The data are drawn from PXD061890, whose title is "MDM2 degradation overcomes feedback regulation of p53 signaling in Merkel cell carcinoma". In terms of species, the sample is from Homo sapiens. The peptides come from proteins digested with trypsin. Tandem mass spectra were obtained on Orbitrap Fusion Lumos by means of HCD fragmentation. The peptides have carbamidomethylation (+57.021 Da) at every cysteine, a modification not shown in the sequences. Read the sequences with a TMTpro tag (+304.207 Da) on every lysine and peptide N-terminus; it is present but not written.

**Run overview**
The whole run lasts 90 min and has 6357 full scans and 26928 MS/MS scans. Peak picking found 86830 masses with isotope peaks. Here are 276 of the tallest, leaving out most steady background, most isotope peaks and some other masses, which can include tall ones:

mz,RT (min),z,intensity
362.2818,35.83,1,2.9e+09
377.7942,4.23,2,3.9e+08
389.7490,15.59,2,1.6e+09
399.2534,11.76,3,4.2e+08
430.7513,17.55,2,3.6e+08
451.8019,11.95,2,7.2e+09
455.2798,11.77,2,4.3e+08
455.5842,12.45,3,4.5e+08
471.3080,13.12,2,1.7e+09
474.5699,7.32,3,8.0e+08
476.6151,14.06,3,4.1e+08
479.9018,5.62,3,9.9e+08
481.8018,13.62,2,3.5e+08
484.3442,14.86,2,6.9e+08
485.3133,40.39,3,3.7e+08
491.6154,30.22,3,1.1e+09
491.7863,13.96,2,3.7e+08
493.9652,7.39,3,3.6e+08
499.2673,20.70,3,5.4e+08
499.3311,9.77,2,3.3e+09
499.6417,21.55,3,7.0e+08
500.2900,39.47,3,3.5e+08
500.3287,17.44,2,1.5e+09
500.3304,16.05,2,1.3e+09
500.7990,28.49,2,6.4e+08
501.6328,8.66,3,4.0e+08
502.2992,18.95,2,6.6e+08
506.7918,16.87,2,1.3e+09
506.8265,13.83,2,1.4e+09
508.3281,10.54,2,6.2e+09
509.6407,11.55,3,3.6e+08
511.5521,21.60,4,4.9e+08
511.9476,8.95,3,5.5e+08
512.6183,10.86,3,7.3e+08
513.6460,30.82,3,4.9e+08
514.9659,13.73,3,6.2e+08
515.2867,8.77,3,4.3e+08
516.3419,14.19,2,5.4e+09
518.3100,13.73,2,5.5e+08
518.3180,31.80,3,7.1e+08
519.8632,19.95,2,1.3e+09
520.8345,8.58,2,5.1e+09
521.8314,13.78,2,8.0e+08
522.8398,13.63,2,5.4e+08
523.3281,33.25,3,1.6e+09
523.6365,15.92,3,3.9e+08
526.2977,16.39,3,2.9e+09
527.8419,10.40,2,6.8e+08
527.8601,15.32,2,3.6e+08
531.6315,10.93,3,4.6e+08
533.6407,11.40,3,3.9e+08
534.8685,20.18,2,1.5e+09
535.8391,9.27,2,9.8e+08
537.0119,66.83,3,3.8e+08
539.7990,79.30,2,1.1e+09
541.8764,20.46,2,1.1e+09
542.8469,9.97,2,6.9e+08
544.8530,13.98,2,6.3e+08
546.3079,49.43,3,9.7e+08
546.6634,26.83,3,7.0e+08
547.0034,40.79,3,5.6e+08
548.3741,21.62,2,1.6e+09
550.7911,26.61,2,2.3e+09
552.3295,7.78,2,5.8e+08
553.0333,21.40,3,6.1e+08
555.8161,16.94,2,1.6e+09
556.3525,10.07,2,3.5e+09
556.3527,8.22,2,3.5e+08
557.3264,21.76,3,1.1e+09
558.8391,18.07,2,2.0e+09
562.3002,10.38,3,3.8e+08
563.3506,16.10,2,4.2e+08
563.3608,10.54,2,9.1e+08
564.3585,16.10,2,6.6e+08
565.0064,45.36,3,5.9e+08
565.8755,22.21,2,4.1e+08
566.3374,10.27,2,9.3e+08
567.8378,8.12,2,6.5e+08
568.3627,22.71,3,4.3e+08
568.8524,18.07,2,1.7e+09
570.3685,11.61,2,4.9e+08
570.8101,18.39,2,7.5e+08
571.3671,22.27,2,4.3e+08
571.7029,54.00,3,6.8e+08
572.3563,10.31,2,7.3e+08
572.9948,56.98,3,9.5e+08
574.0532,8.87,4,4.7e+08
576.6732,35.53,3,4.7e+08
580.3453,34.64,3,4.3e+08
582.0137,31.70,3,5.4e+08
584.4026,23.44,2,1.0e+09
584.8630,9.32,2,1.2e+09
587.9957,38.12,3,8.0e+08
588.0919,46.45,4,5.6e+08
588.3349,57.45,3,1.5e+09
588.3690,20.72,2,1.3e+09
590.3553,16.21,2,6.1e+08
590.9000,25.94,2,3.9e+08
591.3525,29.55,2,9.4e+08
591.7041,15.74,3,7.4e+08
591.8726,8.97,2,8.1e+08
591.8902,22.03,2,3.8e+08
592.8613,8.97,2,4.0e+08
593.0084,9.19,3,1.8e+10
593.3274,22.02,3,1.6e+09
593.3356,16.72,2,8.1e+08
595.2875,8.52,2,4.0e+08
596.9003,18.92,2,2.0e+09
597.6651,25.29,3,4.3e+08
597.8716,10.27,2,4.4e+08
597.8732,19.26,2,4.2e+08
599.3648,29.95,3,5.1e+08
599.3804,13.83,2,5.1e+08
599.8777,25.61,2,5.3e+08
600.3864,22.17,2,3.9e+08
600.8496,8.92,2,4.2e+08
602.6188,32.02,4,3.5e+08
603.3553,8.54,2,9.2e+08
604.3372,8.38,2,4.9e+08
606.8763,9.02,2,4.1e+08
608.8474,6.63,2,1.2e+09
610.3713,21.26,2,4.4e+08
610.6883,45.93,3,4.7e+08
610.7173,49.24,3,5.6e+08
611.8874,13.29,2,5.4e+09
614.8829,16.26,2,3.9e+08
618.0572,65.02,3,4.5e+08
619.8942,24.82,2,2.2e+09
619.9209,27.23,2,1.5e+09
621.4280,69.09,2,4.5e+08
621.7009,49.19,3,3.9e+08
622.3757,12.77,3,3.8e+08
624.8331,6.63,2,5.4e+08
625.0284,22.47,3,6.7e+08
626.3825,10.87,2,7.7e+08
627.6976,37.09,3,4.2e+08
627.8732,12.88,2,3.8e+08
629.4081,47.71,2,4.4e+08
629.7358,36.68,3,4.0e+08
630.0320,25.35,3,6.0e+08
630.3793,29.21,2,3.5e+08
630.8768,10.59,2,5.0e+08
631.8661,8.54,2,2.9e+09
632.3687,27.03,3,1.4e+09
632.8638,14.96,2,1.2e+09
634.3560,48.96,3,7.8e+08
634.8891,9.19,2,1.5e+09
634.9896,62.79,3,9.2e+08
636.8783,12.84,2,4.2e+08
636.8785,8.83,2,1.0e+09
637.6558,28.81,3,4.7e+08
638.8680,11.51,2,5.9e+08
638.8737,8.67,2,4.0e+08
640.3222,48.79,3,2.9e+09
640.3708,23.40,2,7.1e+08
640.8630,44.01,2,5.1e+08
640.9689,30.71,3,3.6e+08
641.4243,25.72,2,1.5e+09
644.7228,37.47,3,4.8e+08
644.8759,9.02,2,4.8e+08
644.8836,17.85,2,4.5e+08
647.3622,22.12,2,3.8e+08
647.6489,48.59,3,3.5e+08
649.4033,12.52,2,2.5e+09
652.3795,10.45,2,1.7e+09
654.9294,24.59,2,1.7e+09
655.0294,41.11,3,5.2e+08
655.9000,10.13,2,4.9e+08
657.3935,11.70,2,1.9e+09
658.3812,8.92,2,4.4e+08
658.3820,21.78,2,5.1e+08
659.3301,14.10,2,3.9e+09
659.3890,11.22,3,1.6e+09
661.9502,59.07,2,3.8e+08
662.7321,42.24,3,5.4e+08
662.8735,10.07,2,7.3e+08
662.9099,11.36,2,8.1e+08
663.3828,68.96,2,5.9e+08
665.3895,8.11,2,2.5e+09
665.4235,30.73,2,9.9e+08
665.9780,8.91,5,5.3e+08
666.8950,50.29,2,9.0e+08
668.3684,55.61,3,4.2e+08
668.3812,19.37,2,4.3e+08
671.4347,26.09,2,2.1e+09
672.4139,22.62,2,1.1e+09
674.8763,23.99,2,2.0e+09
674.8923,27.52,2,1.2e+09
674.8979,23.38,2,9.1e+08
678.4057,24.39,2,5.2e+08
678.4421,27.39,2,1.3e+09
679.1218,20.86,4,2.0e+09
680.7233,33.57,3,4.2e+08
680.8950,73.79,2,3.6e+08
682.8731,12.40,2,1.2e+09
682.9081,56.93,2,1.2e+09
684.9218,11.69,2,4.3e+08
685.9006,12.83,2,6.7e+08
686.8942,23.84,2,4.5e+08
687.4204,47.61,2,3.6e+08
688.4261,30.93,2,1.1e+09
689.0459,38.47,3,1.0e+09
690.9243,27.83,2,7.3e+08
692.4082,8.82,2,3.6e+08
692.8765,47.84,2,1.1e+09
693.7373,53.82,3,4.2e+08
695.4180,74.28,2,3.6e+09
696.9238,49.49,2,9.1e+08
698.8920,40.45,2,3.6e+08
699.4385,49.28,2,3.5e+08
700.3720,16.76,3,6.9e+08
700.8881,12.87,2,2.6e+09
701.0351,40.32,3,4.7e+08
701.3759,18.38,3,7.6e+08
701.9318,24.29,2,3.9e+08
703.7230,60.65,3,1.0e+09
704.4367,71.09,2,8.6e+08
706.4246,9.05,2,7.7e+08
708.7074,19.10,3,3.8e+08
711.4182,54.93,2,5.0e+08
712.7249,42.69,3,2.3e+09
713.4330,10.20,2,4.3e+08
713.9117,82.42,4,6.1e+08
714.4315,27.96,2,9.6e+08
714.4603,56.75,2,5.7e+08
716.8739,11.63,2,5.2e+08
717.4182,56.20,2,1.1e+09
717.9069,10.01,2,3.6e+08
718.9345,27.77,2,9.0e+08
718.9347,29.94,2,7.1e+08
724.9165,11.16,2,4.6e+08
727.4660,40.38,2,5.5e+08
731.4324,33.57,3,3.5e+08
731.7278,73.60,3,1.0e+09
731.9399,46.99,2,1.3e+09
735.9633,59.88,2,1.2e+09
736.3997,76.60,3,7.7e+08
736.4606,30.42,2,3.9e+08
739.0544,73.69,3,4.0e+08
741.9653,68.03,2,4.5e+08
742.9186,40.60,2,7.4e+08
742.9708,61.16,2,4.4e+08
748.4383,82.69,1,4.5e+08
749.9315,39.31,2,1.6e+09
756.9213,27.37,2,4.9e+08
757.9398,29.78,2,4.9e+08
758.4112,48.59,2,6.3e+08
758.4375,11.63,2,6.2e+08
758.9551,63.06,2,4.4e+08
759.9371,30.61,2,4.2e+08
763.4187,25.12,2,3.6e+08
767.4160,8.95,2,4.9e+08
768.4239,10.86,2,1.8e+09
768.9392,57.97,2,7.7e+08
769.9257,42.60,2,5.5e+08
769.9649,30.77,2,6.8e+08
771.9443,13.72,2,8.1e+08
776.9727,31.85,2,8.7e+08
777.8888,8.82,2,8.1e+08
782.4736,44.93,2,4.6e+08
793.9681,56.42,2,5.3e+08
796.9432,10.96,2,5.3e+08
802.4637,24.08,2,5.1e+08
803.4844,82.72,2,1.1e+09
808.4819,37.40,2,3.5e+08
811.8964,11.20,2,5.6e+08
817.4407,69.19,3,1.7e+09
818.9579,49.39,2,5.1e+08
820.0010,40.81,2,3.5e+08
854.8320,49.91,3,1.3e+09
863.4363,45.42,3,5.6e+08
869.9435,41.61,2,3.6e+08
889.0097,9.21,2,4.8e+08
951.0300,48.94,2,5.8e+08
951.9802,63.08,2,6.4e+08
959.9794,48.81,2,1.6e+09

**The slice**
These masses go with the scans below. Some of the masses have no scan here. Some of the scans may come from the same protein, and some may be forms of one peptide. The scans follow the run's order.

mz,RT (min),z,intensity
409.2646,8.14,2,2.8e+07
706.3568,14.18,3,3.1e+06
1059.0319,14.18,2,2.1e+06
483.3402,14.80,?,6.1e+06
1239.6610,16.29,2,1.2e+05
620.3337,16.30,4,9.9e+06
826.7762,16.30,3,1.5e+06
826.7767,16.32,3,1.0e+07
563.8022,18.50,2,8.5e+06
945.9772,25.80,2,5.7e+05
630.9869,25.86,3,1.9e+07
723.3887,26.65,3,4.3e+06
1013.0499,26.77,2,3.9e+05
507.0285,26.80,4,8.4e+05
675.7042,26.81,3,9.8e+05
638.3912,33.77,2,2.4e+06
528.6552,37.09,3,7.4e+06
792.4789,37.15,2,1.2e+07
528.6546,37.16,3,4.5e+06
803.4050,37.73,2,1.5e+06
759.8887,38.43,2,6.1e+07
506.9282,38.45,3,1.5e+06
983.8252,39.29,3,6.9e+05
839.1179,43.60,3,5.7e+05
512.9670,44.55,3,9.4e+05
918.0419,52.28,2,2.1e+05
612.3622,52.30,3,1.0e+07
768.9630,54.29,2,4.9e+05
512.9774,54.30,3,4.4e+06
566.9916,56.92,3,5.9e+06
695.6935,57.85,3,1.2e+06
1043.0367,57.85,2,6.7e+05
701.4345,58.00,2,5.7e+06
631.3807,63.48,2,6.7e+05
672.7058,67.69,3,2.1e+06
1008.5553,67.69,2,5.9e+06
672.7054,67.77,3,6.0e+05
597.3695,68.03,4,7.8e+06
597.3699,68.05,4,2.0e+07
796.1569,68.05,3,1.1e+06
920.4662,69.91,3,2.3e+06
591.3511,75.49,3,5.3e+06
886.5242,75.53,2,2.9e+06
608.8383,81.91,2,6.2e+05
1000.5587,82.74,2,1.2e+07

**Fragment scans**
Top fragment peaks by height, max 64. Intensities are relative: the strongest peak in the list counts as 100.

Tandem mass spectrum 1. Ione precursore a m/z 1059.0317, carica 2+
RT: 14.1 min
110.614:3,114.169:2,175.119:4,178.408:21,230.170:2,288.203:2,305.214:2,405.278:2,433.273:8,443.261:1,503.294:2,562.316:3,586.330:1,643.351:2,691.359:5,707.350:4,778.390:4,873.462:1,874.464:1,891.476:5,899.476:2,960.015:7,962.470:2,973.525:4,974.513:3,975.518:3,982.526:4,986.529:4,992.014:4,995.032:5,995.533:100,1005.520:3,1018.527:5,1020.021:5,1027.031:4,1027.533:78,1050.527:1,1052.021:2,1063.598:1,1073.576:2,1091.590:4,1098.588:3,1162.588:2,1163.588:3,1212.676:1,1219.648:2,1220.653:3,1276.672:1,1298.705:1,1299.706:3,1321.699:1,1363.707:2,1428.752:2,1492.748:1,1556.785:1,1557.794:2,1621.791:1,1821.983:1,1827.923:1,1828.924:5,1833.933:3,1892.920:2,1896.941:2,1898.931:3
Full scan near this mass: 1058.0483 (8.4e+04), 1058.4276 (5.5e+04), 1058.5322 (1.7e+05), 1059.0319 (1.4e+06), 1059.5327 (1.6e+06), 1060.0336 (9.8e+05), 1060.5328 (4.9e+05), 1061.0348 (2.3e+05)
Peptide candidates: {"QEESITVQTM(+15.99)M(+15.99)NTLR": "90%"}
Source protein: Secernin-1 (SCRN1, Q12765)
Assigned peaks: 175.119: y(1), 288.203: y(2), 503.294: y(4), 433.273: b(1), 562.316: b(2), 691.359: b(3), 778.390: b(4), 891.476: b(5), 1091.590: b(7), 1219.648: b(8), 586.330: y(5)-CH4SO, 962.470: y(8)-CH4SO, 1162.588: y(10)-CH4SO, 873.462: b(5)-H2O, 974.513: b(6)-H2O, 1073.576: b(7)-H2O, 405.278: a(1), 1063.598: a(7), 1027.031: p-CH4SO++, 1050.527: p-NH3++, 305.214: cleaved tag, 874.464: b(5)-H2O isotope, 1163.588: y(10)-CH4SO isotope, 1220.653: b(8) isotope

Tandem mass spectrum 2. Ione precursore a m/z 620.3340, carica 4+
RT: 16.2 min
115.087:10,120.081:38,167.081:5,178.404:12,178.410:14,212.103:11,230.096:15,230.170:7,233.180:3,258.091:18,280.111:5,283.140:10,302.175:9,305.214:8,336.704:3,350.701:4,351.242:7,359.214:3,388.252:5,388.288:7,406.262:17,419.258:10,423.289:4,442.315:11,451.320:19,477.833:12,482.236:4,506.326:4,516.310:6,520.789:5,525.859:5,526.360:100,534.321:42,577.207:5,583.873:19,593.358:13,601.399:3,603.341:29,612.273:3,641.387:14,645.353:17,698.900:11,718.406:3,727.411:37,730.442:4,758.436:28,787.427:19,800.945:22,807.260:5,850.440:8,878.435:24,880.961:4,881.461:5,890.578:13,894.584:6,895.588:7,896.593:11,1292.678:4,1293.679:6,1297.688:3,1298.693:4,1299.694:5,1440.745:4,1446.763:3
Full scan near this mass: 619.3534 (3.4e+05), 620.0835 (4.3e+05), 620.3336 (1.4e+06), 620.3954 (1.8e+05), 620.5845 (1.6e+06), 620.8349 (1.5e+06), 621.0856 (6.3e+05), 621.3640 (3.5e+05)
Peptide candidates: {"TQSPCFGDDDPAKK": "99%"}
Source protein: Secernin-1 (SCRN1, Q12765)
Assigned peaks: 451.320: y(1), 442.315: y(2)++, 477.833: y(3)++, 526.360: y(4)++, 351.242: y(4)+++, 583.873: y(5)++, 641.387: y(6)++, 698.900: y(7)++, 727.411: y(8)++, 800.945: y(9)++, 880.961: y(10)++, 406.262: b(1), 534.321: b(2), 718.406: b(4), 878.435: b(5), 516.310: b(2)-H2O, 603.341: b(3)-H2O, 506.326: a(2), 593.358: a(3), 850.440: a(5), 230.096: int PC-CO, 258.091: int PC, 577.207: int PCFGD, 601.399: int PAK, 120.081: immonium F, 305.214: cleaved tag, 881.461: y(10)++ isotope

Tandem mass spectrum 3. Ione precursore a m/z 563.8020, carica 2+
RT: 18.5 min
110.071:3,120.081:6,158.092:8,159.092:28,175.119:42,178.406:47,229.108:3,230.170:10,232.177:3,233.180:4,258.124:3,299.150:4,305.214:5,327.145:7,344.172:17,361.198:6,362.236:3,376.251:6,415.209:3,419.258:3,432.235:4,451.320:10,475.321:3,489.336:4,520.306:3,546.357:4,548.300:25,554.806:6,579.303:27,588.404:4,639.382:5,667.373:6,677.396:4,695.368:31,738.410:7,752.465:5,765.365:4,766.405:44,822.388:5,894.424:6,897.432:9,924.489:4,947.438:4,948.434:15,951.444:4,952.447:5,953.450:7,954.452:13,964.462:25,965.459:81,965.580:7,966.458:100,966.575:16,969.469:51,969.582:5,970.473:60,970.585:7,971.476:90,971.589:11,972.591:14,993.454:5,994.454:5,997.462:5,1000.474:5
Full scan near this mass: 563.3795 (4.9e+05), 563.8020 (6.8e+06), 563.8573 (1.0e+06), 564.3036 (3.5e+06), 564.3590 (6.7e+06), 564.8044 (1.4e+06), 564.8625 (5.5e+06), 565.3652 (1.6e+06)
Peptide candidates: {"GGEFAWR": "99%"}
Source protein: Midasin (MDN1, Q9NU22)
Assigned peaks: 175.119: y(1), 361.198: y(2), 432.235: y(3), 579.303: y(4), 765.365: y(6), 362.236: b(1), 419.258: b(2), 548.300: b(3), 695.368: b(4), 766.405: b(5), 158.092: y(1)-NH3, 344.172: y(2)-NH3, 415.209: y(3)-NH3, 520.306: a(3), 667.373: a(4), 738.410: a(5), 120.081: immonium F, 159.092: immonium W, 305.214: cleaved tag

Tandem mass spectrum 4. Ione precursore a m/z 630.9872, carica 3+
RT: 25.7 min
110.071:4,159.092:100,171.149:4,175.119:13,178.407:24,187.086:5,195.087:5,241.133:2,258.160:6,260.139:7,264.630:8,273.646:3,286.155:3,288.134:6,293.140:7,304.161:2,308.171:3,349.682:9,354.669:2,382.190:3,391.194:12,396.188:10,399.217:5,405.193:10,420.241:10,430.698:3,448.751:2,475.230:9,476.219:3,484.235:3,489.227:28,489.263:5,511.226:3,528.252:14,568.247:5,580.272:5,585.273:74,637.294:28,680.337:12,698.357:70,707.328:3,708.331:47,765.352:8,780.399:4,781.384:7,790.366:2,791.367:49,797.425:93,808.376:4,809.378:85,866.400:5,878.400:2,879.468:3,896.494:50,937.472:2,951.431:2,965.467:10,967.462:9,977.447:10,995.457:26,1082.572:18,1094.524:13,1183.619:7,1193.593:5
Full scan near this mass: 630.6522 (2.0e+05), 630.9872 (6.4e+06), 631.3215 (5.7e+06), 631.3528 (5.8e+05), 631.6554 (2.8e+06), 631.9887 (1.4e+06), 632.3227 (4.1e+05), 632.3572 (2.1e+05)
Peptide candidates: {"DCGATWVVLGHSER": "99%"}
Source protein: Triosephosphate isomerase (TPI1, P60174)
Assigned peaks: 175.119: y(1), 304.161: y(2), 391.194: y(3), 528.252: y(4), 264.630: y(4)++, 585.273: y(5), 293.140: y(5)++, 698.357: y(6), 349.682: y(6)++, 797.425: y(7), 399.217: y(7)++, 896.494: y(8), 448.751: y(8)++, 1082.572: y(9), 1183.619: y(10), 420.241: b(1), 580.272: b(2), 637.294: b(3), 708.331: b(4), 809.378: b(5), 995.457: b(6), 1094.524: b(7), 1193.593: b(8), 511.226: y(4)-NH3, 568.247: y(5)-NH3, 780.399: y(7)-NH3, 879.468: y(8)-NH3, 791.367: b(5)-H2O, 977.447: b(6)-H2O, 680.337: a(4), 781.384: a(5), 967.462: a(6), 195.087: int GH, 258.160: int WV-CO, 260.139: int TW-CO, 286.155: int WV, 288.134: int TW, 308.171: int LGH, 110.071: immonium H, 159.092: immonium W

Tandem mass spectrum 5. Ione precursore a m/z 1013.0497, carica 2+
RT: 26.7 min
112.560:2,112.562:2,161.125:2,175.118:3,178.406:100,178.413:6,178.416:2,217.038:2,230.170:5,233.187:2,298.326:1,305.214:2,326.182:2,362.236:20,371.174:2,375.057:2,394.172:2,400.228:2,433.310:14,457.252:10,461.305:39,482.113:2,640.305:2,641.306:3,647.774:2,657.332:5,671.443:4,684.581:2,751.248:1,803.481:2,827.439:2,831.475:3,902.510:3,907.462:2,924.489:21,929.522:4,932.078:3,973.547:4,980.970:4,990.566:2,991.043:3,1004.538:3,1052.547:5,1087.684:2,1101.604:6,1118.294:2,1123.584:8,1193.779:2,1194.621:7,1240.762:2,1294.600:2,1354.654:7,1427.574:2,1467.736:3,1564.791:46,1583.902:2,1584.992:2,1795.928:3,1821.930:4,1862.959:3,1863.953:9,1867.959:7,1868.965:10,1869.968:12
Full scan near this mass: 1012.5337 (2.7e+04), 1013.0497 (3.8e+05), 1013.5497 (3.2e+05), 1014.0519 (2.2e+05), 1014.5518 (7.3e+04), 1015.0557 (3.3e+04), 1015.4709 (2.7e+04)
Peptide candidates: {"GVPLCAAQPAVAEGGPAR": "99%"}
Source protein: Kinesin-like protein KIF26A (KIF26A, Q9ULI4)
Assigned peaks: 175.118: y(1), 400.228: y(4), 457.252: y(5), 657.332: y(7), 827.439: y(9), 924.489: y(10), 1052.547: y(11), 1123.584: y(12), 1194.621: y(13), 1354.654: y(14), 1467.736: y(15), 1564.791: y(16), 362.236: b(1), 461.305: b(2), 671.443: b(4), 831.475: b(5), 902.510: b(6), 973.547: b(7), 1101.604: b(8), 326.182: y(3)-NH3, 640.305: y(7)-NH3, 907.462: y(10)-NH3, 433.310: a(2), 803.481: a(5), 1004.538: p-NH3++, 371.174: int PLC, 641.306: int PLCAAQ, 305.214: cleaved tag

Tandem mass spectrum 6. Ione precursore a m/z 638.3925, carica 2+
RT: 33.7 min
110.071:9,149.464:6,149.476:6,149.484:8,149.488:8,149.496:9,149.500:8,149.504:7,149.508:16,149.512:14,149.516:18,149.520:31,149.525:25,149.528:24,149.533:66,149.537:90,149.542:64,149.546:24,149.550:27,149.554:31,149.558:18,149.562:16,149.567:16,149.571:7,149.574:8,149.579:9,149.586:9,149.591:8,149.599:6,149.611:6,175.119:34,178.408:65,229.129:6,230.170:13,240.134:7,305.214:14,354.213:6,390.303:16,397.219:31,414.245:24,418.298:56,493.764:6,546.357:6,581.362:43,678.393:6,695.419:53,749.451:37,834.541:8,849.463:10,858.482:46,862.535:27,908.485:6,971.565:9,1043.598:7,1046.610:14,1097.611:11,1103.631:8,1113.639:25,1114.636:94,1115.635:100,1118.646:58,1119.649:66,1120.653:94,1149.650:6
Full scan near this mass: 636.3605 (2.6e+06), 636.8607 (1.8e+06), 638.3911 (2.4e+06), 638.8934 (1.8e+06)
Peptide candidates: {"LYPAIPAAR": "99%"}
Source protein: DNA (cytosine-5)-methyltransferase 3B (DNMT3B, Q9UBC3)
Assigned peaks: 175.119: y(1), 414.245: y(4), 695.419: y(7), 858.482: y(8), 418.298: b(1), 581.362: b(2), 749.451: b(4), 862.535: b(5), 229.129: y(2)-NH3, 397.219: y(4)-NH3, 678.393: y(7)-NH3, 390.303: a(1), 834.541: a(5), 240.134: int PAA, 305.214: cleaved tag

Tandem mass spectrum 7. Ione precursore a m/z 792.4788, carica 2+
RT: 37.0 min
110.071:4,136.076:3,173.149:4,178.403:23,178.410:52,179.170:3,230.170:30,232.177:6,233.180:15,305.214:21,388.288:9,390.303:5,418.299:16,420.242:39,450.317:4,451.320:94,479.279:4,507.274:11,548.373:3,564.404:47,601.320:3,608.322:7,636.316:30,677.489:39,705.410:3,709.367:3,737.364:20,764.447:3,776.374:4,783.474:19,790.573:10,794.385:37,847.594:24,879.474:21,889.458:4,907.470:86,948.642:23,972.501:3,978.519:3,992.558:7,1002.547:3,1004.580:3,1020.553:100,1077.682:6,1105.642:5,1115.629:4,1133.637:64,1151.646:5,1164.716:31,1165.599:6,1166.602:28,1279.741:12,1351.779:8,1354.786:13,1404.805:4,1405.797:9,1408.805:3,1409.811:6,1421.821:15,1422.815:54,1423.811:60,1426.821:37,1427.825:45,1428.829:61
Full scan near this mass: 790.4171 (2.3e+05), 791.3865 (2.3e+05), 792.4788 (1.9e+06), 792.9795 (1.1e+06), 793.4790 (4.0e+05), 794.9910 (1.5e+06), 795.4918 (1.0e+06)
Peptide candidates: {"DSETGLLIK": "99%"}
Source protein: Midasin (MDN1, Q9NU22)
Assigned peaks: 451.320: y(1), 564.404: y(2), 677.489: y(3), 790.573: y(4), 847.594: y(5), 948.642: y(6), 1077.682: y(7), 1164.716: y(8), 420.242: b(1), 507.274: b(2), 636.316: b(3), 737.364: b(4), 794.385: b(5), 907.470: b(6), 1020.553: b(7), 1133.637: b(8), 776.374: b(5)-H2O, 889.458: b(6)-H2O, 1002.547: b(7)-H2O, 1115.629: b(8)-H2O, 479.279: a(2), 608.322: a(3), 709.367: a(4), 879.474: a(6), 992.558: a(7), 1105.642: a(8), 783.474: p-H2O++, 305.214: cleaved tag

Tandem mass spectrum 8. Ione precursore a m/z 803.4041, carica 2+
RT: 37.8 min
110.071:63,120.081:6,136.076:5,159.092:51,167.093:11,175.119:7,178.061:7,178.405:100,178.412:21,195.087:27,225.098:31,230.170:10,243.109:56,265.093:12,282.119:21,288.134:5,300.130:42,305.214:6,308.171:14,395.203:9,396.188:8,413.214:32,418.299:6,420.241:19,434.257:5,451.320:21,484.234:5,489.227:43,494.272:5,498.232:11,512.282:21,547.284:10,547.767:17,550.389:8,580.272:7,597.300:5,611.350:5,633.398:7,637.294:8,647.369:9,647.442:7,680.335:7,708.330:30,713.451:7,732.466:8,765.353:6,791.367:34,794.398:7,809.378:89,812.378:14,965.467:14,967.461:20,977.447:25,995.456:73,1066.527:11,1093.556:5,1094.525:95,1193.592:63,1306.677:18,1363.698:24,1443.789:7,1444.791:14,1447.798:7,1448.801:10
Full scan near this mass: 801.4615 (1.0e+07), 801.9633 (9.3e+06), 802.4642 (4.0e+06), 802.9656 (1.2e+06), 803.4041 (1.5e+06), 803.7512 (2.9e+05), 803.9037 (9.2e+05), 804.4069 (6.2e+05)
Compared with scan 4, the neutral mass is about 285.15 Da lighter. Shared peaks include that scan's b(1), b(2), b(3), b(4), b(5), b(6), b(7) and b(8). Moved by the same mass: scan 4's y(4) to 243.109 (y(2) here), y(5) to 300.130 (y(3) here), y(6) to 413.214 (y(4) here), y(7) to 512.282 (y(5) here), y(8) to 611.350 (y(6) here).
Peptide candidates: {"DCGATWVVLGHS": "99%"}
Source protein: Triosephosphate isomerase (TPI1, P60174)
Assigned peaks: 243.109: y(2), 300.130: y(3), 413.214: y(4), 512.282: y(5), 611.350: y(6), 420.241: b(1), 580.272: b(2), 637.294: b(3), 708.330: b(4), 809.378: b(5), 995.456: b(6), 1094.525: b(7), 1193.592: b(8), 1306.677: b(9), 1363.698: b(10), 225.098: y(2)-H2O, 282.119: y(3)-H2O, 395.203: y(4)-H2O, 494.272: y(5)-H2O, 791.367: b(5)-H2O, 977.447: b(6)-H2O, 680.335: a(4), 967.461: a(6), 1066.527: a(7), 794.398: p-H2O++, 167.093: int GH-CO, 195.087: int GH, 288.134: int TW, 308.171: int LGH, 110.071: immonium H, 159.092: immonium W, 305.214: cleaved tag

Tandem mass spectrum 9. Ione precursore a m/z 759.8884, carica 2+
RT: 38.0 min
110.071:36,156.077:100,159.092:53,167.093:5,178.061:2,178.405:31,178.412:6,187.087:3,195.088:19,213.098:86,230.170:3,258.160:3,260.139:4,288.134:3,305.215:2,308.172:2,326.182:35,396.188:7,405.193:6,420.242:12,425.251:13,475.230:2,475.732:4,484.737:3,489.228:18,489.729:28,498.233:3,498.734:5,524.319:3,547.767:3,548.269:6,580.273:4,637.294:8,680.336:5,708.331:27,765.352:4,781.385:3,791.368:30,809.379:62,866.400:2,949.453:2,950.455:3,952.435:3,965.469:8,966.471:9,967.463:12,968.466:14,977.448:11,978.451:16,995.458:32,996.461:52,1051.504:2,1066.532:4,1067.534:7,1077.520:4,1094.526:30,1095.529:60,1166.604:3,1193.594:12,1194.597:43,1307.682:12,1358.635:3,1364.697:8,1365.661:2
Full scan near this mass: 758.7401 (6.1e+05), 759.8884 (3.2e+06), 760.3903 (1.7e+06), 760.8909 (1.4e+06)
Relative to scan 8, the neutral mass is about 87.03 Da lighter. Recurring here: scan 8's b(1), b(2), b(3), b(4), b(5), b(6), b(7) and b(8). Shifted by that mass: scan 8's y(2) to 156.077 (y(1) here), y(3) to 213.098 (y(2) here), y(4) to 326.182 (y(3) here), y(5) to 425.251 (y(4) here), y(6) to 524.319 (y(5) here).
Peptide candidates: {"DCGATWVVLGH": "99%"}
Source protein: Triosephosphate isomerase (TPI1, P60174)
Assigned peaks: 156.077: y(1), 213.098: y(2), 326.182: y(3), 425.251: y(4), 524.319: y(5), 420.242: b(1), 580.273: b(2), 637.294: b(3), 708.331: b(4), 809.379: b(5), 995.458: b(6), 1094.526: b(7), 1193.594: b(8), 195.088: y(2)-H2O, 308.172: y(3)-H2O, 791.368: b(5)-H2O, 977.448: b(6)-H2O, 680.336: a(4), 781.385: a(5), 967.463: a(6), 1066.532: a(7), 260.139: int TW-CO, 288.134: int TW, 110.071: immonium H, 159.092: immonium W, 305.215: cleaved tag, 968.466: a(6) isotope

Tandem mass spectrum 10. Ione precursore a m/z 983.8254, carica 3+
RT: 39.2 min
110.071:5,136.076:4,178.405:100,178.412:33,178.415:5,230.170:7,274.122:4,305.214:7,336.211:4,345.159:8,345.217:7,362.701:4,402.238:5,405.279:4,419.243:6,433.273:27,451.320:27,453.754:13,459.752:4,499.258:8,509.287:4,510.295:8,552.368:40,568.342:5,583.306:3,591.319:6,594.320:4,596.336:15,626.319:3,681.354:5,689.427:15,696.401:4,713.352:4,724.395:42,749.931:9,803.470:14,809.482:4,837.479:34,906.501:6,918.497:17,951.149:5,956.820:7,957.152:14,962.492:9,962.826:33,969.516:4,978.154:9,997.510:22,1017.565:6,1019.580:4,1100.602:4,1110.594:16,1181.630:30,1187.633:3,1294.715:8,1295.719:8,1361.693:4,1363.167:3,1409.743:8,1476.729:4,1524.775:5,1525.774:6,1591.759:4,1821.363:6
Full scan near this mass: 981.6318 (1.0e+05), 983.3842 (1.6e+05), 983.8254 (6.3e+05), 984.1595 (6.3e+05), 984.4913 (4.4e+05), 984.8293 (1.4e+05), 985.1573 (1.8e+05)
Peptide candidates: {"QYQICLAIDDSSSM(+15.99)VDNHTK": "99%"}
Source protein: Midasin (MDN1, Q9NU22)
Assigned peaks: 451.320: y(1), 552.368: y(2), 689.427: y(3), 345.217: y(3)++, 803.470: y(4), 402.238: y(4)++, 918.497: y(5), 459.752: y(5)++, 1017.565: y(6), 509.287: y(6)++, 626.319: y(8)++, 713.352: y(10)++, 433.273: b(1), 596.336: b(2), 724.395: b(3), 837.479: b(4), 997.510: b(5), 1110.594: b(6), 1181.630: b(7), 1294.715: b(8), 1409.743: b(9), 1524.775: b(10), 336.211: y(3)-H2O++, 1100.602: y(7)-CH4SO, 1187.633: y(8)-CH4SO, 594.320: y(8)-CH4SO++, 1361.693: y(10)-CH4SO, 681.354: y(10)-CH4SO++, 1476.729: y(11)-CH4SO, 1591.759: y(12)-CH4SO, 405.279: a(1), 568.342: a(2), 696.401: a(3), 809.482: a(4), 969.516: a(5), 962.492: p-CH4SO+++, 978.154: p-NH3+++, 274.122: int IC, 345.159: int CLA, 110.071: immonium H, 136.076: immonium Y, 305.214: cleaved tag, 1295.719: b(8) isotope, 1525.774: b(10) isotope

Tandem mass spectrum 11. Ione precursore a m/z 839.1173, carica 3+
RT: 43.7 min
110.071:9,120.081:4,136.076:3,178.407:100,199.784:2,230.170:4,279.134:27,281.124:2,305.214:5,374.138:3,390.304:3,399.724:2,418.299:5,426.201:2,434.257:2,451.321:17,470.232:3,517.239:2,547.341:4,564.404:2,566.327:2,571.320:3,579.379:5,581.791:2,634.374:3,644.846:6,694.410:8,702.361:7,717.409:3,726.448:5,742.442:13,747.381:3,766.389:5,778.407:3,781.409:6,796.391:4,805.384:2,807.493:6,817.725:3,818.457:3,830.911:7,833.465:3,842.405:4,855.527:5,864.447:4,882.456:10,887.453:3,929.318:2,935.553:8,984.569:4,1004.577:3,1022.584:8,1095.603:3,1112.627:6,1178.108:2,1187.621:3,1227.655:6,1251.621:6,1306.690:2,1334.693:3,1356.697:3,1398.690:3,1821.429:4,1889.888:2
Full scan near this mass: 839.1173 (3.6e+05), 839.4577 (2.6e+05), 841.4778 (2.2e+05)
Peptide candidates: {"IEFLQSHEN(+0.98)QEIYQK": "99%"}
Source protein: Importin subunit alpha-7 (KPNA6, O60684) (or a close relative)
Assigned peaks: 451.321: y(1), 579.379: y(2), 742.442: y(3), 855.527: y(4), 984.569: y(5), 1112.627: y(6), 1227.655: y(7), 1356.697: y(8), 747.381: y(9)++, 418.299: b(1), 547.341: b(2), 694.410: b(3), 807.493: b(4), 935.553: b(5), 1022.584: b(6), 644.846: b(8)++, 702.361: b(9)++, 766.389: b(10)++, 830.911: b(11)++, 887.453: b(12)++, 1095.603: y(6)-NH3, 1004.577: b(6)-H2O, 571.320: b(7)-H2O++, 390.304: a(1), 110.071: immonium H, 120.081: immonium F, 136.076: immonium Y, 305.214: cleaved tag

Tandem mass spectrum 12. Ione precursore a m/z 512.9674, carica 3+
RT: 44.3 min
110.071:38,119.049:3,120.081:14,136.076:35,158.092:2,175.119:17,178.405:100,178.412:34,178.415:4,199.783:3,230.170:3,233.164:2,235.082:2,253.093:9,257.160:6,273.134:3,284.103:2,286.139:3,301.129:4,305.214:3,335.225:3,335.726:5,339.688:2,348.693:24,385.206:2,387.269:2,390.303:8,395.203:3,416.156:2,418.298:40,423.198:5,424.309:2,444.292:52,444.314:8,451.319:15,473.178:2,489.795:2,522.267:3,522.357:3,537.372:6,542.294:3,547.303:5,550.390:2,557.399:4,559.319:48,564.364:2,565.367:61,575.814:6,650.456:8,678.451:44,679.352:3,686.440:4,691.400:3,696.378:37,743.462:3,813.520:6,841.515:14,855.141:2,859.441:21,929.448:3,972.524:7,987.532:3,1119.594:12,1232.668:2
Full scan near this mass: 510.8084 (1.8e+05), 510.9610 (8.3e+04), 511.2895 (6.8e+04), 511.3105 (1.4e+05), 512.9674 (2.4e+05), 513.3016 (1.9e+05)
Peptide candidates: {"IFLYHDGLVR": "99%"}
Source protein: Tubulin polyglutamylase TTLL7 (TTLL7, Q6ZT98)
Assigned peaks: 175.119: y(1), 387.269: y(3), 444.292: y(4), 559.319: y(5), 696.378: y(6), 348.693: y(6)++, 859.441: y(7), 972.524: y(8), 1119.594: y(9), 418.298: b(1), 565.367: b(2), 678.451: b(3), 841.515: b(4), 489.795: b(5)++, 547.303: b(6)++, 575.814: b(7)++, 158.092: y(1)-NH3, 257.160: y(2)-NH3, 542.294: y(5)-NH3, 679.352: y(6)-NH3, 339.688: y(6)-H2O++, 390.303: a(1), 537.372: a(2), 650.456: a(3), 813.520: a(4), 253.093: int HD, 273.134: int YH-CO, 286.139: int DGL, 301.129: int YH, 385.206: int DGLV, 416.156: int YHD, 423.198: int HDGL, 473.178: int YHDG, 110.071: immonium H, 120.081: immonium F, 136.076: immonium Y, 305.214: cleaved tag

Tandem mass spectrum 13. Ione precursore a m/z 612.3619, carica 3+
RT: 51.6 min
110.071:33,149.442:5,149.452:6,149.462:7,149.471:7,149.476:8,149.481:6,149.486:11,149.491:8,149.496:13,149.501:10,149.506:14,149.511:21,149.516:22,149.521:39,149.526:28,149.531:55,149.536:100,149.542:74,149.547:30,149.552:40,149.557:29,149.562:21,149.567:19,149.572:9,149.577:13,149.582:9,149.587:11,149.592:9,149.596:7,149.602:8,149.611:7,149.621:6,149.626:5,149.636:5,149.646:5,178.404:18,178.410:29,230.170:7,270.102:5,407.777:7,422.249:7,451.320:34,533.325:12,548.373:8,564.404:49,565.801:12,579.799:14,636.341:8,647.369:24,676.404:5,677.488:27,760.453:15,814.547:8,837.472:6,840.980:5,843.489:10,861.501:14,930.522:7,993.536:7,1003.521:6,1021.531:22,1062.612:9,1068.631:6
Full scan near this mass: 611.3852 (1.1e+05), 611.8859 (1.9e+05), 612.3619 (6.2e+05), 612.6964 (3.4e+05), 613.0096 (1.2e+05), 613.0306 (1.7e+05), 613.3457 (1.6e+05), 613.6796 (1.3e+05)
Peptide candidates: {"LDNLTCHLLK": "99%"}
Source protein: Midasin (MDN1, Q9NU22)
Assigned peaks: 451.320: y(1), 564.404: y(2), 677.488: y(3), 814.547: y(4), 407.777: y(4)++, 533.325: b(2), 647.369: b(3), 760.453: b(4), 861.501: b(5), 1021.531: b(6), 579.799: b(7)++, 636.341: b(8)++, 843.489: b(5)-H2O, 1003.521: b(6)-H2O, 993.536: a(6), 110.071: immonium H

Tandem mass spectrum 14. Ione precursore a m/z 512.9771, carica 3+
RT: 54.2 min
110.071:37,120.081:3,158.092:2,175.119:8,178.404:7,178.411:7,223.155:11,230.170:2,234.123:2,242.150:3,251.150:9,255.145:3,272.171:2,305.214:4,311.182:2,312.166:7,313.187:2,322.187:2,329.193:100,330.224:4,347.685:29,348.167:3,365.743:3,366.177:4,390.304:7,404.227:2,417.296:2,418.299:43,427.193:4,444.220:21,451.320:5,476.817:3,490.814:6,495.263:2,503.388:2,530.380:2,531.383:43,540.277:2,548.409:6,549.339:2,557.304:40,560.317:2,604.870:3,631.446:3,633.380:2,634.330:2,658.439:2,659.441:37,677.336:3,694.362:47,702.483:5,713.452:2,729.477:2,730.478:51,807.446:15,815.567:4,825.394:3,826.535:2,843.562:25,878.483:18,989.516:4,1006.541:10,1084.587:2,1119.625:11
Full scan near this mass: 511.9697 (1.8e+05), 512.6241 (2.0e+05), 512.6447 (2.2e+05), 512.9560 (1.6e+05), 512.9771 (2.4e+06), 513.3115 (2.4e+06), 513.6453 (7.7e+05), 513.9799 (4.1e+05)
Peptide candidates: {"LLQALHIDGPR": "99%"}
Source protein: Midasin (MDN1, Q9NU22)
Assigned peaks: 175.119: y(1), 272.171: y(2), 329.193: y(3), 444.220: y(4), 557.304: y(5), 694.362: y(6), 347.685: y(6)++, 807.446: y(7), 404.227: y(7)++, 878.483: y(8), 1006.541: y(9), 1119.625: y(10), 560.317: y(10)++, 418.299: b(1), 531.383: b(2), 659.441: b(3), 730.478: b(4), 843.562: b(5), 490.814: b(6)++, 604.870: b(8)++, 633.380: b(9)++, 158.092: y(1)-NH3, 255.145: y(2)-NH3, 311.182: y(3)-H2O, 312.166: y(3)-NH3, 427.193: y(4)-NH3, 540.277: y(5)-NH3, 677.336: y(6)-NH3, 989.516: y(9)-NH3, 495.263: y(9)-NH3++, 713.452: b(4)-NH3, 826.535: b(5)-NH3, 390.304: a(1), 503.388: a(2), 631.446: a(3), 702.483: a(4), 815.567: a(5), 223.155: int LH-CO, 242.150: int LQ, 251.150: int LH, 313.187: int LQA, 322.187: int ALH, 366.177: int HID, 110.071: immonium H, 305.214: cleaved tag

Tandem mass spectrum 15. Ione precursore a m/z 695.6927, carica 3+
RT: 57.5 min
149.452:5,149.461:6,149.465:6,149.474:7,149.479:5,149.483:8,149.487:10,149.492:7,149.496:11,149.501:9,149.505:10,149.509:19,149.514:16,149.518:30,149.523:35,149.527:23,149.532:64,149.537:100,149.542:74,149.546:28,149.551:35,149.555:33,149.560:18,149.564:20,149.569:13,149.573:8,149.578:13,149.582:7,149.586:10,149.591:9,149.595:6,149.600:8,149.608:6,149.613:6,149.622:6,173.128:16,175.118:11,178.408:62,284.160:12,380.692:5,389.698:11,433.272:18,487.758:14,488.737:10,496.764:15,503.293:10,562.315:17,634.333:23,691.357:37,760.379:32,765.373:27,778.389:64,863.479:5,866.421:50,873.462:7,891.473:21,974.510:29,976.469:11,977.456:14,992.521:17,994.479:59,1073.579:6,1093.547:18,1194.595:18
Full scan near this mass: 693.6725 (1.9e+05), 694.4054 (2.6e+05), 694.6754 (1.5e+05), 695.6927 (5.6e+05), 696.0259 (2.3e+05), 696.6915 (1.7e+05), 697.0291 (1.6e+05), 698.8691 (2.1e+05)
Compared with scan 1, the neutral mass is about 31.99 Da lighter. Shared peaks include that scan's b(1), b(2), b(3), b(4), b(5), y(1) and y(4).
Peptide candidates: {"QEESITVQTMMNTLR": "99%"}
Source protein: Secernin-1 (SCRN1, Q12765)
Assigned peaks: 175.118: y(1), 503.293: y(4), 634.333: y(5), 765.373: y(6), 866.421: y(7), 994.479: y(8), 1093.547: y(9), 1194.595: y(10), 433.272: b(1), 562.315: b(2), 691.357: b(3), 778.389: b(4), 891.473: b(5), 992.521: b(6), 976.469: y(8)-H2O, 977.456: y(8)-NH3, 488.737: y(8)-H2O++, 760.379: b(4)-H2O, 873.462: b(5)-H2O, 974.510: b(6)-H2O, 1073.579: b(7)-H2O, 863.479: a(5)

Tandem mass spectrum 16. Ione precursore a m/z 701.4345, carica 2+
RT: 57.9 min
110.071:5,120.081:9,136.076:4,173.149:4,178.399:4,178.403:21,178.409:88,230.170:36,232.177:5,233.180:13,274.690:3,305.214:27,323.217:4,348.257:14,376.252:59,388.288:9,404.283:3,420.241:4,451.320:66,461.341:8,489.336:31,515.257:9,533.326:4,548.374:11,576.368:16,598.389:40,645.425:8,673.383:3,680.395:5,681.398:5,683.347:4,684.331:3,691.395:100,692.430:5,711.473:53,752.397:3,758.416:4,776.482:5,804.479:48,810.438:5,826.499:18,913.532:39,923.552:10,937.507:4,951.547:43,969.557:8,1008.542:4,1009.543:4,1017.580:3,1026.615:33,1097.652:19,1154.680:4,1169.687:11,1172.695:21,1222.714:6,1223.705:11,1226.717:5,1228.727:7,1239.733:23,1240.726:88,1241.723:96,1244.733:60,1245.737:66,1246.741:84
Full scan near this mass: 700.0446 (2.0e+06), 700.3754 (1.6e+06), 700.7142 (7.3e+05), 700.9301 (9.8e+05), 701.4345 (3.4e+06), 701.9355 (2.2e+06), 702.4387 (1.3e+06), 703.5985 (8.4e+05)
Peptide candidates: {"ALSDLFK": "99%"}
Source protein: Midasin (MDN1, Q9NU22)
Assigned peaks: 451.320: y(1), 598.389: y(2), 711.473: y(3), 826.499: y(4), 913.532: y(5), 1026.615: y(6), 376.252: b(1), 489.336: b(2), 576.368: b(3), 691.395: b(4), 804.479: b(5), 951.547: b(6), 673.383: b(4)-H2O, 348.257: a(1), 461.341: a(2), 548.374: a(3), 776.482: a(5), 923.552: a(6), 692.430: p-H2O++, 120.081: immonium F, 305.214: cleaved tag

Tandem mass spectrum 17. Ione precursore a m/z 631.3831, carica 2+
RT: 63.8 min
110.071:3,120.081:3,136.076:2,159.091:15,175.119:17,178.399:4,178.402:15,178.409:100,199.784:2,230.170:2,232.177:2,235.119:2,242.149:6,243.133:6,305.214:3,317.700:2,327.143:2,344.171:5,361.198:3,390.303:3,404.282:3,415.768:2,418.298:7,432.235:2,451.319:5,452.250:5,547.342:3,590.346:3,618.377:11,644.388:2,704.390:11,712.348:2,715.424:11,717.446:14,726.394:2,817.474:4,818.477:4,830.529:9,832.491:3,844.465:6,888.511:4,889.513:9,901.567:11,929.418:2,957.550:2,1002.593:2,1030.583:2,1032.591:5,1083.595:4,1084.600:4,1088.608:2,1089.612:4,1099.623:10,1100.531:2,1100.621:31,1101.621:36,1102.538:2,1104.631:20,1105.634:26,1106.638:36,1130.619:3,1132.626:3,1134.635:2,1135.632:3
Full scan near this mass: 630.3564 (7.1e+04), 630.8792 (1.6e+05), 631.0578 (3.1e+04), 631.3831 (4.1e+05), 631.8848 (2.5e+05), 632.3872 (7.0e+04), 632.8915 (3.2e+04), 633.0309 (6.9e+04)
Peptide candidates: {"LEAVLAWR": "99%"}
Source protein: Tubulin epsilon and delta complex protein 1 (TEDC1, Q86SX3)
Assigned peaks: 175.119: y(1), 361.198: y(2), 432.235: y(3), 644.388: y(5), 715.424: y(6), 844.465: y(7), 418.298: b(1), 547.342: b(2), 618.377: b(3), 717.446: b(4), 830.529: b(5), 901.567: b(6), 344.171: y(2)-NH3, 390.303: a(1), 159.091: immonium W, 305.214: cleaved tag

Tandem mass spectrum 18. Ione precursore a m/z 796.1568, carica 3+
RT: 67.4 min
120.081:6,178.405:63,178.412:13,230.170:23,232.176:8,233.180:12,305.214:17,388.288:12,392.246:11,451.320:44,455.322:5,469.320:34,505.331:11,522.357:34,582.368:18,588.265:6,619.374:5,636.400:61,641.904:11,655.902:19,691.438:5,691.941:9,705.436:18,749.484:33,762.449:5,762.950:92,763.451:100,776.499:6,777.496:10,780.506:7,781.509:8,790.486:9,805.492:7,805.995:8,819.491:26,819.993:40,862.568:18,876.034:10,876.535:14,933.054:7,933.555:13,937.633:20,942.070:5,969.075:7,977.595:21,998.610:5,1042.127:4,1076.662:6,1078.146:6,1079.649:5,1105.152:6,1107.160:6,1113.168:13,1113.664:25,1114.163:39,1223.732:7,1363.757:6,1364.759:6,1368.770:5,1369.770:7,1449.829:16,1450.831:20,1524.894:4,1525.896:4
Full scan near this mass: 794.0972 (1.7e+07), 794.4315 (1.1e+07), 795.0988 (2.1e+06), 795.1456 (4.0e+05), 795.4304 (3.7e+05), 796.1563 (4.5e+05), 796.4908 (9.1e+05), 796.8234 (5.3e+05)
Peptide candidates: {"SLKPEFVDIINAK": "99%"}
Source protein: Triosephosphate isomerase (TPI1, P60174)
Assigned peaks: 451.320: y(1), 522.357: y(2), 636.400: y(3), 749.484: y(4), 862.568: y(5), 977.595: y(6), 1076.662: y(7), 1223.732: y(8), 1449.829: y(10), 392.246: b(1), 505.331: b(2), 937.633: b(3), 469.320: b(3)++, 582.368: b(5)++, 655.902: b(6)++, 705.436: b(7)++, 1524.894: b(8), 762.950: b(8)++, 819.491: b(9)++, 876.034: b(10)++, 933.054: b(11)++, 619.374: y(3)-NH3, 790.486: p-NH3+++, 588.265: int PEFVD, 120.081: immonium F, 305.214: cleaved tag, 763.451: b(8)++ isotope, 819.993: b(9)++ isotope, 876.535: b(10)++ isotope, 933.555: b(11)++ isotope, 1450.831: y(10) isotope, 1525.896: b(8) isotope

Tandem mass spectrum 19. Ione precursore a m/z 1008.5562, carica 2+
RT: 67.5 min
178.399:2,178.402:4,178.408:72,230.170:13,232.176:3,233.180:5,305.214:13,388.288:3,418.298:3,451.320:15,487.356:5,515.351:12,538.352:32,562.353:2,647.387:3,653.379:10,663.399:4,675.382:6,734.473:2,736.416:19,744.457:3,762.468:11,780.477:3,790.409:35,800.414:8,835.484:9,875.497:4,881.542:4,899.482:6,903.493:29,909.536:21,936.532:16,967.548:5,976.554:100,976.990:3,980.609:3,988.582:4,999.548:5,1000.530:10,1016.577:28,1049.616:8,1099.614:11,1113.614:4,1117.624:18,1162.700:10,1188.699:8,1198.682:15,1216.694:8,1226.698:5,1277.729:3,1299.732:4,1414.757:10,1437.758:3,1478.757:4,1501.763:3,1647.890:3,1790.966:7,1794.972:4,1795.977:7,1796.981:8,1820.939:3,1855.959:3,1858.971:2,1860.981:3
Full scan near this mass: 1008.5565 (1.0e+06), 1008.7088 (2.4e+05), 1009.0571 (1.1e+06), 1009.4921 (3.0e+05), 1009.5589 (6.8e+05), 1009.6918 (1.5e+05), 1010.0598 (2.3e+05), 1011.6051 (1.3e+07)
Peptide candidates: {"PLCDLLTVM(+15.99)DSK": "99%"}
Source protein: Importin subunit alpha-7 (KPNA6, O60684) (or a close relative)
Assigned peaks: 451.320: y(1), 538.352: y(2), 653.379: y(3), 800.414: y(4), 899.482: y(5), 1000.530: y(6), 1113.614: y(7), 1226.698: y(8), 1501.763: y(10), 515.351: b(2), 675.382: b(3), 790.409: b(4), 903.493: b(5), 1016.577: b(6), 1117.624: b(7), 1216.694: b(8), 1478.757: b(10), 736.416: y(4)-CH4SO, 835.484: y(5)-CH4SO, 936.532: y(6)-CH4SO, 1049.616: y(7)-CH4SO, 1162.700: y(8)-CH4SO, 1277.729: y(9)-CH4SO, 1437.758: y(10)-CH4SO, 1099.614: b(7)-H2O, 1198.682: b(8)-H2O, 1299.732: b(9)-CH4SO, 1414.757: b(10)-CH4SO, 487.356: a(2), 647.387: a(3), 875.497: a(5), 988.582: a(6), 1188.699: a(8), 976.554: p-CH4SO++, 999.548: p-H2O++, 305.214: cleaved tag

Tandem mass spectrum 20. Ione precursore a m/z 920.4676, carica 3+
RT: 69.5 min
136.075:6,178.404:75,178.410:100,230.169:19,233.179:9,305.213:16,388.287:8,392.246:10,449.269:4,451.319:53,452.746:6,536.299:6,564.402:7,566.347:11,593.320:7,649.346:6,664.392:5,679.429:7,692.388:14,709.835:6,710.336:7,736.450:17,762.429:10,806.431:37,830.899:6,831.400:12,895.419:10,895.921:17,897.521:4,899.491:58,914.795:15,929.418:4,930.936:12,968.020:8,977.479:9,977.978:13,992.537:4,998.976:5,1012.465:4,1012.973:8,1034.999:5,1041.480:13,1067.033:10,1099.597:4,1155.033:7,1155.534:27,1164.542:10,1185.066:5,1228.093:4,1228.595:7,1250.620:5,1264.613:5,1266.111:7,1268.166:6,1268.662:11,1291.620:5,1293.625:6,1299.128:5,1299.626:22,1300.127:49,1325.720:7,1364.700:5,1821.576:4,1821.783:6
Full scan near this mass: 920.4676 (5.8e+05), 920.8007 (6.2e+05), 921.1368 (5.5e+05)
Peptide candidates: {"SGSGVNPYCGLIEEAYGLDK plus a sodium ion in place of a proton (+21.982 Da), site not determined": "90%"}
Source protein: Importin subunit alpha-7 (KPNA6, O60684)
Assigned peaks: 451.319: y(1), 566.347: y(2), 679.429: y(3), 736.450: y(4), 1099.597: y(7), 1250.620: y(8), 977.479: y(14)++, 392.246: b(1), 449.269: b(2), 536.299: b(3), 593.320: b(4), 692.388: b(5), 806.431: b(6), 664.392: a(5), 914.795: p-NH3+++, 136.075: immonium Y, 305.213: cleaved tag, 977.978: y(14)++ isotope

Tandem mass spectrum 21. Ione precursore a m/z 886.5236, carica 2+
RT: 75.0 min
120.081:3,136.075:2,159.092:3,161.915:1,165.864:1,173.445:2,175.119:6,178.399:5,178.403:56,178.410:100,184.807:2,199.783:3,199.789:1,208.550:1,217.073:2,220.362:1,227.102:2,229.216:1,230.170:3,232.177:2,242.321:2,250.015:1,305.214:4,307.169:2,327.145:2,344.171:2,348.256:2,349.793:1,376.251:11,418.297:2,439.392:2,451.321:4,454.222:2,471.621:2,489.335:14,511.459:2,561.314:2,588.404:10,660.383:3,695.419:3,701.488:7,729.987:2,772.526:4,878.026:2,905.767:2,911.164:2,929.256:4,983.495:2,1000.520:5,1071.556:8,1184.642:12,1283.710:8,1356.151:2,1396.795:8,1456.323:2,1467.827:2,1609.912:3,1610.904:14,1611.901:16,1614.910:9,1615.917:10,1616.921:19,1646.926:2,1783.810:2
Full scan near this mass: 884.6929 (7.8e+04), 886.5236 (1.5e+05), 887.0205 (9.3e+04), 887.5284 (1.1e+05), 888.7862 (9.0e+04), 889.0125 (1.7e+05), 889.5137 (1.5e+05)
Peptide candidates: {"ALVLANPEVSLWR": "99%"}
Source protein: Midasin (MDN1, Q9NU22)
Assigned peaks: 175.119: y(1), 561.314: y(4), 660.383: y(5), 1000.520: y(8), 1071.556: y(9), 1184.642: y(10), 1283.710: y(11), 1396.795: y(12), 376.251: b(1), 489.335: b(2), 588.404: b(3), 701.488: b(4), 772.526: b(5), 344.171: y(2)-NH3, 983.495: y(8)-NH3, 348.256: a(1), 159.092: immonium W, 305.214: cleaved tag

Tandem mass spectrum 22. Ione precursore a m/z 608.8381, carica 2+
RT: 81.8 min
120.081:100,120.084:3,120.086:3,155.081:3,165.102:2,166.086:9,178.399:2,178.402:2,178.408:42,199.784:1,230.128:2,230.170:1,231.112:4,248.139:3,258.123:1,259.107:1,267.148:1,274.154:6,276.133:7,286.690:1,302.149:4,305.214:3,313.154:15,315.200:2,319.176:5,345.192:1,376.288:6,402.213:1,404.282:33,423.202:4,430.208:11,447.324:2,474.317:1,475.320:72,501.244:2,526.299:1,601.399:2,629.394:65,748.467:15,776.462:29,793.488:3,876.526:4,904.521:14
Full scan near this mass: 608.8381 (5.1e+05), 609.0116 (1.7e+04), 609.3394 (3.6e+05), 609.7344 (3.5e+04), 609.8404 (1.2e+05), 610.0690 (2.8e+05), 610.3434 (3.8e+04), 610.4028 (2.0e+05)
Peptide candidates: {"VAPGFQFF": "99%"}
Source protein: Midasin (MDN1, Q9NU22)
Assigned peaks: 166.086: y(1), 313.154: y(2), 404.282: b(1), 475.320: b(2), 629.394: b(4), 776.462: b(5), 904.521: b(6), 423.202: y(3)-H2O, 376.288: a(1), 447.324: a(2), 601.399: a(4), 748.467: a(5), 876.526: a(6), 155.081: int PG, 248.139: int FQ-CO, 276.133: int FQ, 302.149: int PGF, 430.208: int PGFQ, 120.081: immonium F, 305.214: cleaved tag

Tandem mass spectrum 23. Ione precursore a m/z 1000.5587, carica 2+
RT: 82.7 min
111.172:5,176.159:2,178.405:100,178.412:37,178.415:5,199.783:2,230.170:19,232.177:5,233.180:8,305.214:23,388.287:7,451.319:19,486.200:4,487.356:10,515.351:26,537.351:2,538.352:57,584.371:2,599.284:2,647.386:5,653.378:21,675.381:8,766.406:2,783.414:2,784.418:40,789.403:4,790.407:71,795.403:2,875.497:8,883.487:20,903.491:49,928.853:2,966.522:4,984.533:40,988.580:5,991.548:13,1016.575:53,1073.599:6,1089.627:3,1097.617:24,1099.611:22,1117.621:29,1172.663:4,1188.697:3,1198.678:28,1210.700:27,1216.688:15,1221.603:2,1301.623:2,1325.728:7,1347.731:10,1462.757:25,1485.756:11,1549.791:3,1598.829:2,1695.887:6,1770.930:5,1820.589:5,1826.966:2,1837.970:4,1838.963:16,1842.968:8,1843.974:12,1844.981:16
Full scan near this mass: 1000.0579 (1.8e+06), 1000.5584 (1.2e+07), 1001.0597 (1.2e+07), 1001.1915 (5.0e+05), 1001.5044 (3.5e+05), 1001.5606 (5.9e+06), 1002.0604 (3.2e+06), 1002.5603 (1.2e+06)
Compared with scan 19, the neutral mass is about 15.99 Da lighter. Recurring here: scan 19's b(4), b(5), b(6), b(7), b(8), y(1), y(2) and y(3). Shifted by that mass: that scan's b(10) to 1462.757, y(4) to 784.418, y(5) to 883.487, y(6) to 984.533, y(7) to 1097.617.
Peptide candidates: {"PLCDLLTVMDSK": "99%"}
Source protein: Importin subunit alpha-7 (KPNA6, O60684) (or a close relative)
Assigned peaks: 451.319: y(1), 538.352: y(2), 653.378: y(3), 784.418: y(4), 883.487: y(5), 984.533: y(6), 1097.617: y(7), 1210.700: y(8), 1325.728: y(9), 1485.756: y(10), 1598.829: y(11), 515.351: b(2), 675.381: b(3), 790.407: b(4), 903.491: b(5), 1016.575: b(6), 1117.621: b(7), 1216.688: b(8), 1347.731: b(9), 1462.757: b(10), 1549.791: b(11), 766.406: y(4)-H2O, 966.522: y(6)-H2O, 1099.611: b(7)-H2O, 1198.678: b(8)-H2O, 487.356: a(2), 647.386: a(3), 875.497: a(5), 988.580: a(6), 1089.627: a(7), 1188.697: a(8), 991.548: p-H2O++, 305.214: cleaved tag

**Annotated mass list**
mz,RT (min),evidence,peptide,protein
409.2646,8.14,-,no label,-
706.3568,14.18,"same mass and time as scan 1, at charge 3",QEESITVQTM(+15.99)M(+15.99)NTLR,SCRN1
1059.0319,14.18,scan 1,QEESITVQTM(+15.99)M(+15.99)NTLR,SCRN1
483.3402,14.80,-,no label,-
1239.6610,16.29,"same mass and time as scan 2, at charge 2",TQSPCFGDDDPAKK,SCRN1
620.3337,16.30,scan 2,TQSPCFGDDDPAKK,SCRN1
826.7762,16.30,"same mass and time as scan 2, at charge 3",TQSPCFGDDDPAKK,SCRN1
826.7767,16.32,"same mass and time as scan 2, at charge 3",TQSPCFGDDDPAKK,SCRN1
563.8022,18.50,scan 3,GGEFAWR,MDN1
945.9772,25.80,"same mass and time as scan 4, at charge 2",DCGATWVVLGHSER,TPI1
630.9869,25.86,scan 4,DCGATWVVLGHSER,TPI1
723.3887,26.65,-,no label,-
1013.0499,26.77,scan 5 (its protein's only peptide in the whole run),GVPLCAAQPAVAEGGPAR,KIF26A (rests on one peptide)
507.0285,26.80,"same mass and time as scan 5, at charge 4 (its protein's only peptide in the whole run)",GVPLCAAQPAVAEGGPAR,KIF26A (rests on one peptide)
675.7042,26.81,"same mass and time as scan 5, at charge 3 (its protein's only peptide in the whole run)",GVPLCAAQPAVAEGGPAR,KIF26A (rests on one peptide)
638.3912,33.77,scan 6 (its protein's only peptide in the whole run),LYPAIPAAR,DNMT3B (rests on one peptide)
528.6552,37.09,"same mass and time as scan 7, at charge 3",DSETGLLIK,MDN1
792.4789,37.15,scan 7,DSETGLLIK,MDN1
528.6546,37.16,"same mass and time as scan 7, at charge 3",DSETGLLIK,MDN1
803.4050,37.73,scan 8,DCGATWVVLGHS,TPI1
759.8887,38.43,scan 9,DCGATWVVLGH,TPI1
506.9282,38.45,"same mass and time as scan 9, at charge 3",DCGATWVVLGH,TPI1
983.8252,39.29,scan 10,QYQICLAIDDSSSM(+15.99)VDNHTK,MDN1
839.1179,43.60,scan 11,IEFLQSHEN(+0.98)QEIYQK,KPNA6 (or a close relative)
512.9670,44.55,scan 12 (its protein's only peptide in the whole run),IFLYHDGLVR,TTLL7 (rests on one peptide)
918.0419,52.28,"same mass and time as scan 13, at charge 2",LDNLTCHLLK,MDN1
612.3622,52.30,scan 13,LDNLTCHLLK,MDN1
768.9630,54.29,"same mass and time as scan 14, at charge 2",LLQALHIDGPR,MDN1
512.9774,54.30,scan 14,LLQALHIDGPR,MDN1
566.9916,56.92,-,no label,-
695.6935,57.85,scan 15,QEESITVQTMMNTLR,SCRN1
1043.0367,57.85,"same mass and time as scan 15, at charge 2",QEESITVQTMMNTLR,SCRN1
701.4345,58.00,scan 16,ALSDLFK,MDN1
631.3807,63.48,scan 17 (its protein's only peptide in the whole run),LEAVLAWR,TEDC1 (rests on one peptide)
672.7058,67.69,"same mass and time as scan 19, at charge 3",PLCDLLTVM(+15.99)DSK,KPNA6 (or a close relative)
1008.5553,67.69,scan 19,PLCDLLTVM(+15.99)DSK,KPNA6 (or a close relative)
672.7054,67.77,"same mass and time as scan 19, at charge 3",PLCDLLTVM(+15.99)DSK,KPNA6 (or a close relative)
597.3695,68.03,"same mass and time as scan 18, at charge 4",SLKPEFVDIINAK,TPI1
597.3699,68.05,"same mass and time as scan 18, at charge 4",SLKPEFVDIINAK,TPI1
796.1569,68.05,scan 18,SLKPEFVDIINAK,TPI1
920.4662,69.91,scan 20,SGSGVNPYCGLIEEAYGLDK with a sodium ion in place of a proton (+21.982 Da); the site is not settled,KPNA6
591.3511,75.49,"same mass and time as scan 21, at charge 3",ALVLANPEVSLWR,MDN1
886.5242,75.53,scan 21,ALVLANPEVSLWR,MDN1
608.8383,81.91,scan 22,VAPGFQFF,MDN1
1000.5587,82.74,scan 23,PLCDLLTVMDSK,KPNA6 (or a close relative)

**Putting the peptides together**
- Scans 1, 2 and 15: 2 peptides of Secernin-1 (SCRN1, Q12765). These scans cover residues 245-259 and 320-333 of its 414 residues.
- Scans 3, 7, 10, 13, 14, 16, 21 and 22: 8 peptides of Midasin (MDN1, Q9NU22). These scans cover residues 234-246, 434-441, 782-790, 1800-1806, 3303-3312, 3350-3360, 4126-4132 and 5382-5401 of its 5596 residues.
- Scans 4, 8, 9 and 18: 4 peptides of Triosephosphate isomerase (TPI1, P60174). These scans cover residues 86-99 and 236-248 of its 249 residues.
- Scans 11, 19, 20 and 23: 3 peptides of Importin subunit alpha-7 (KPNA6, O60684). These scans cover residues 425-436 and 459-493 of its 536 residues. 2 of the peptides could also come from a close relative.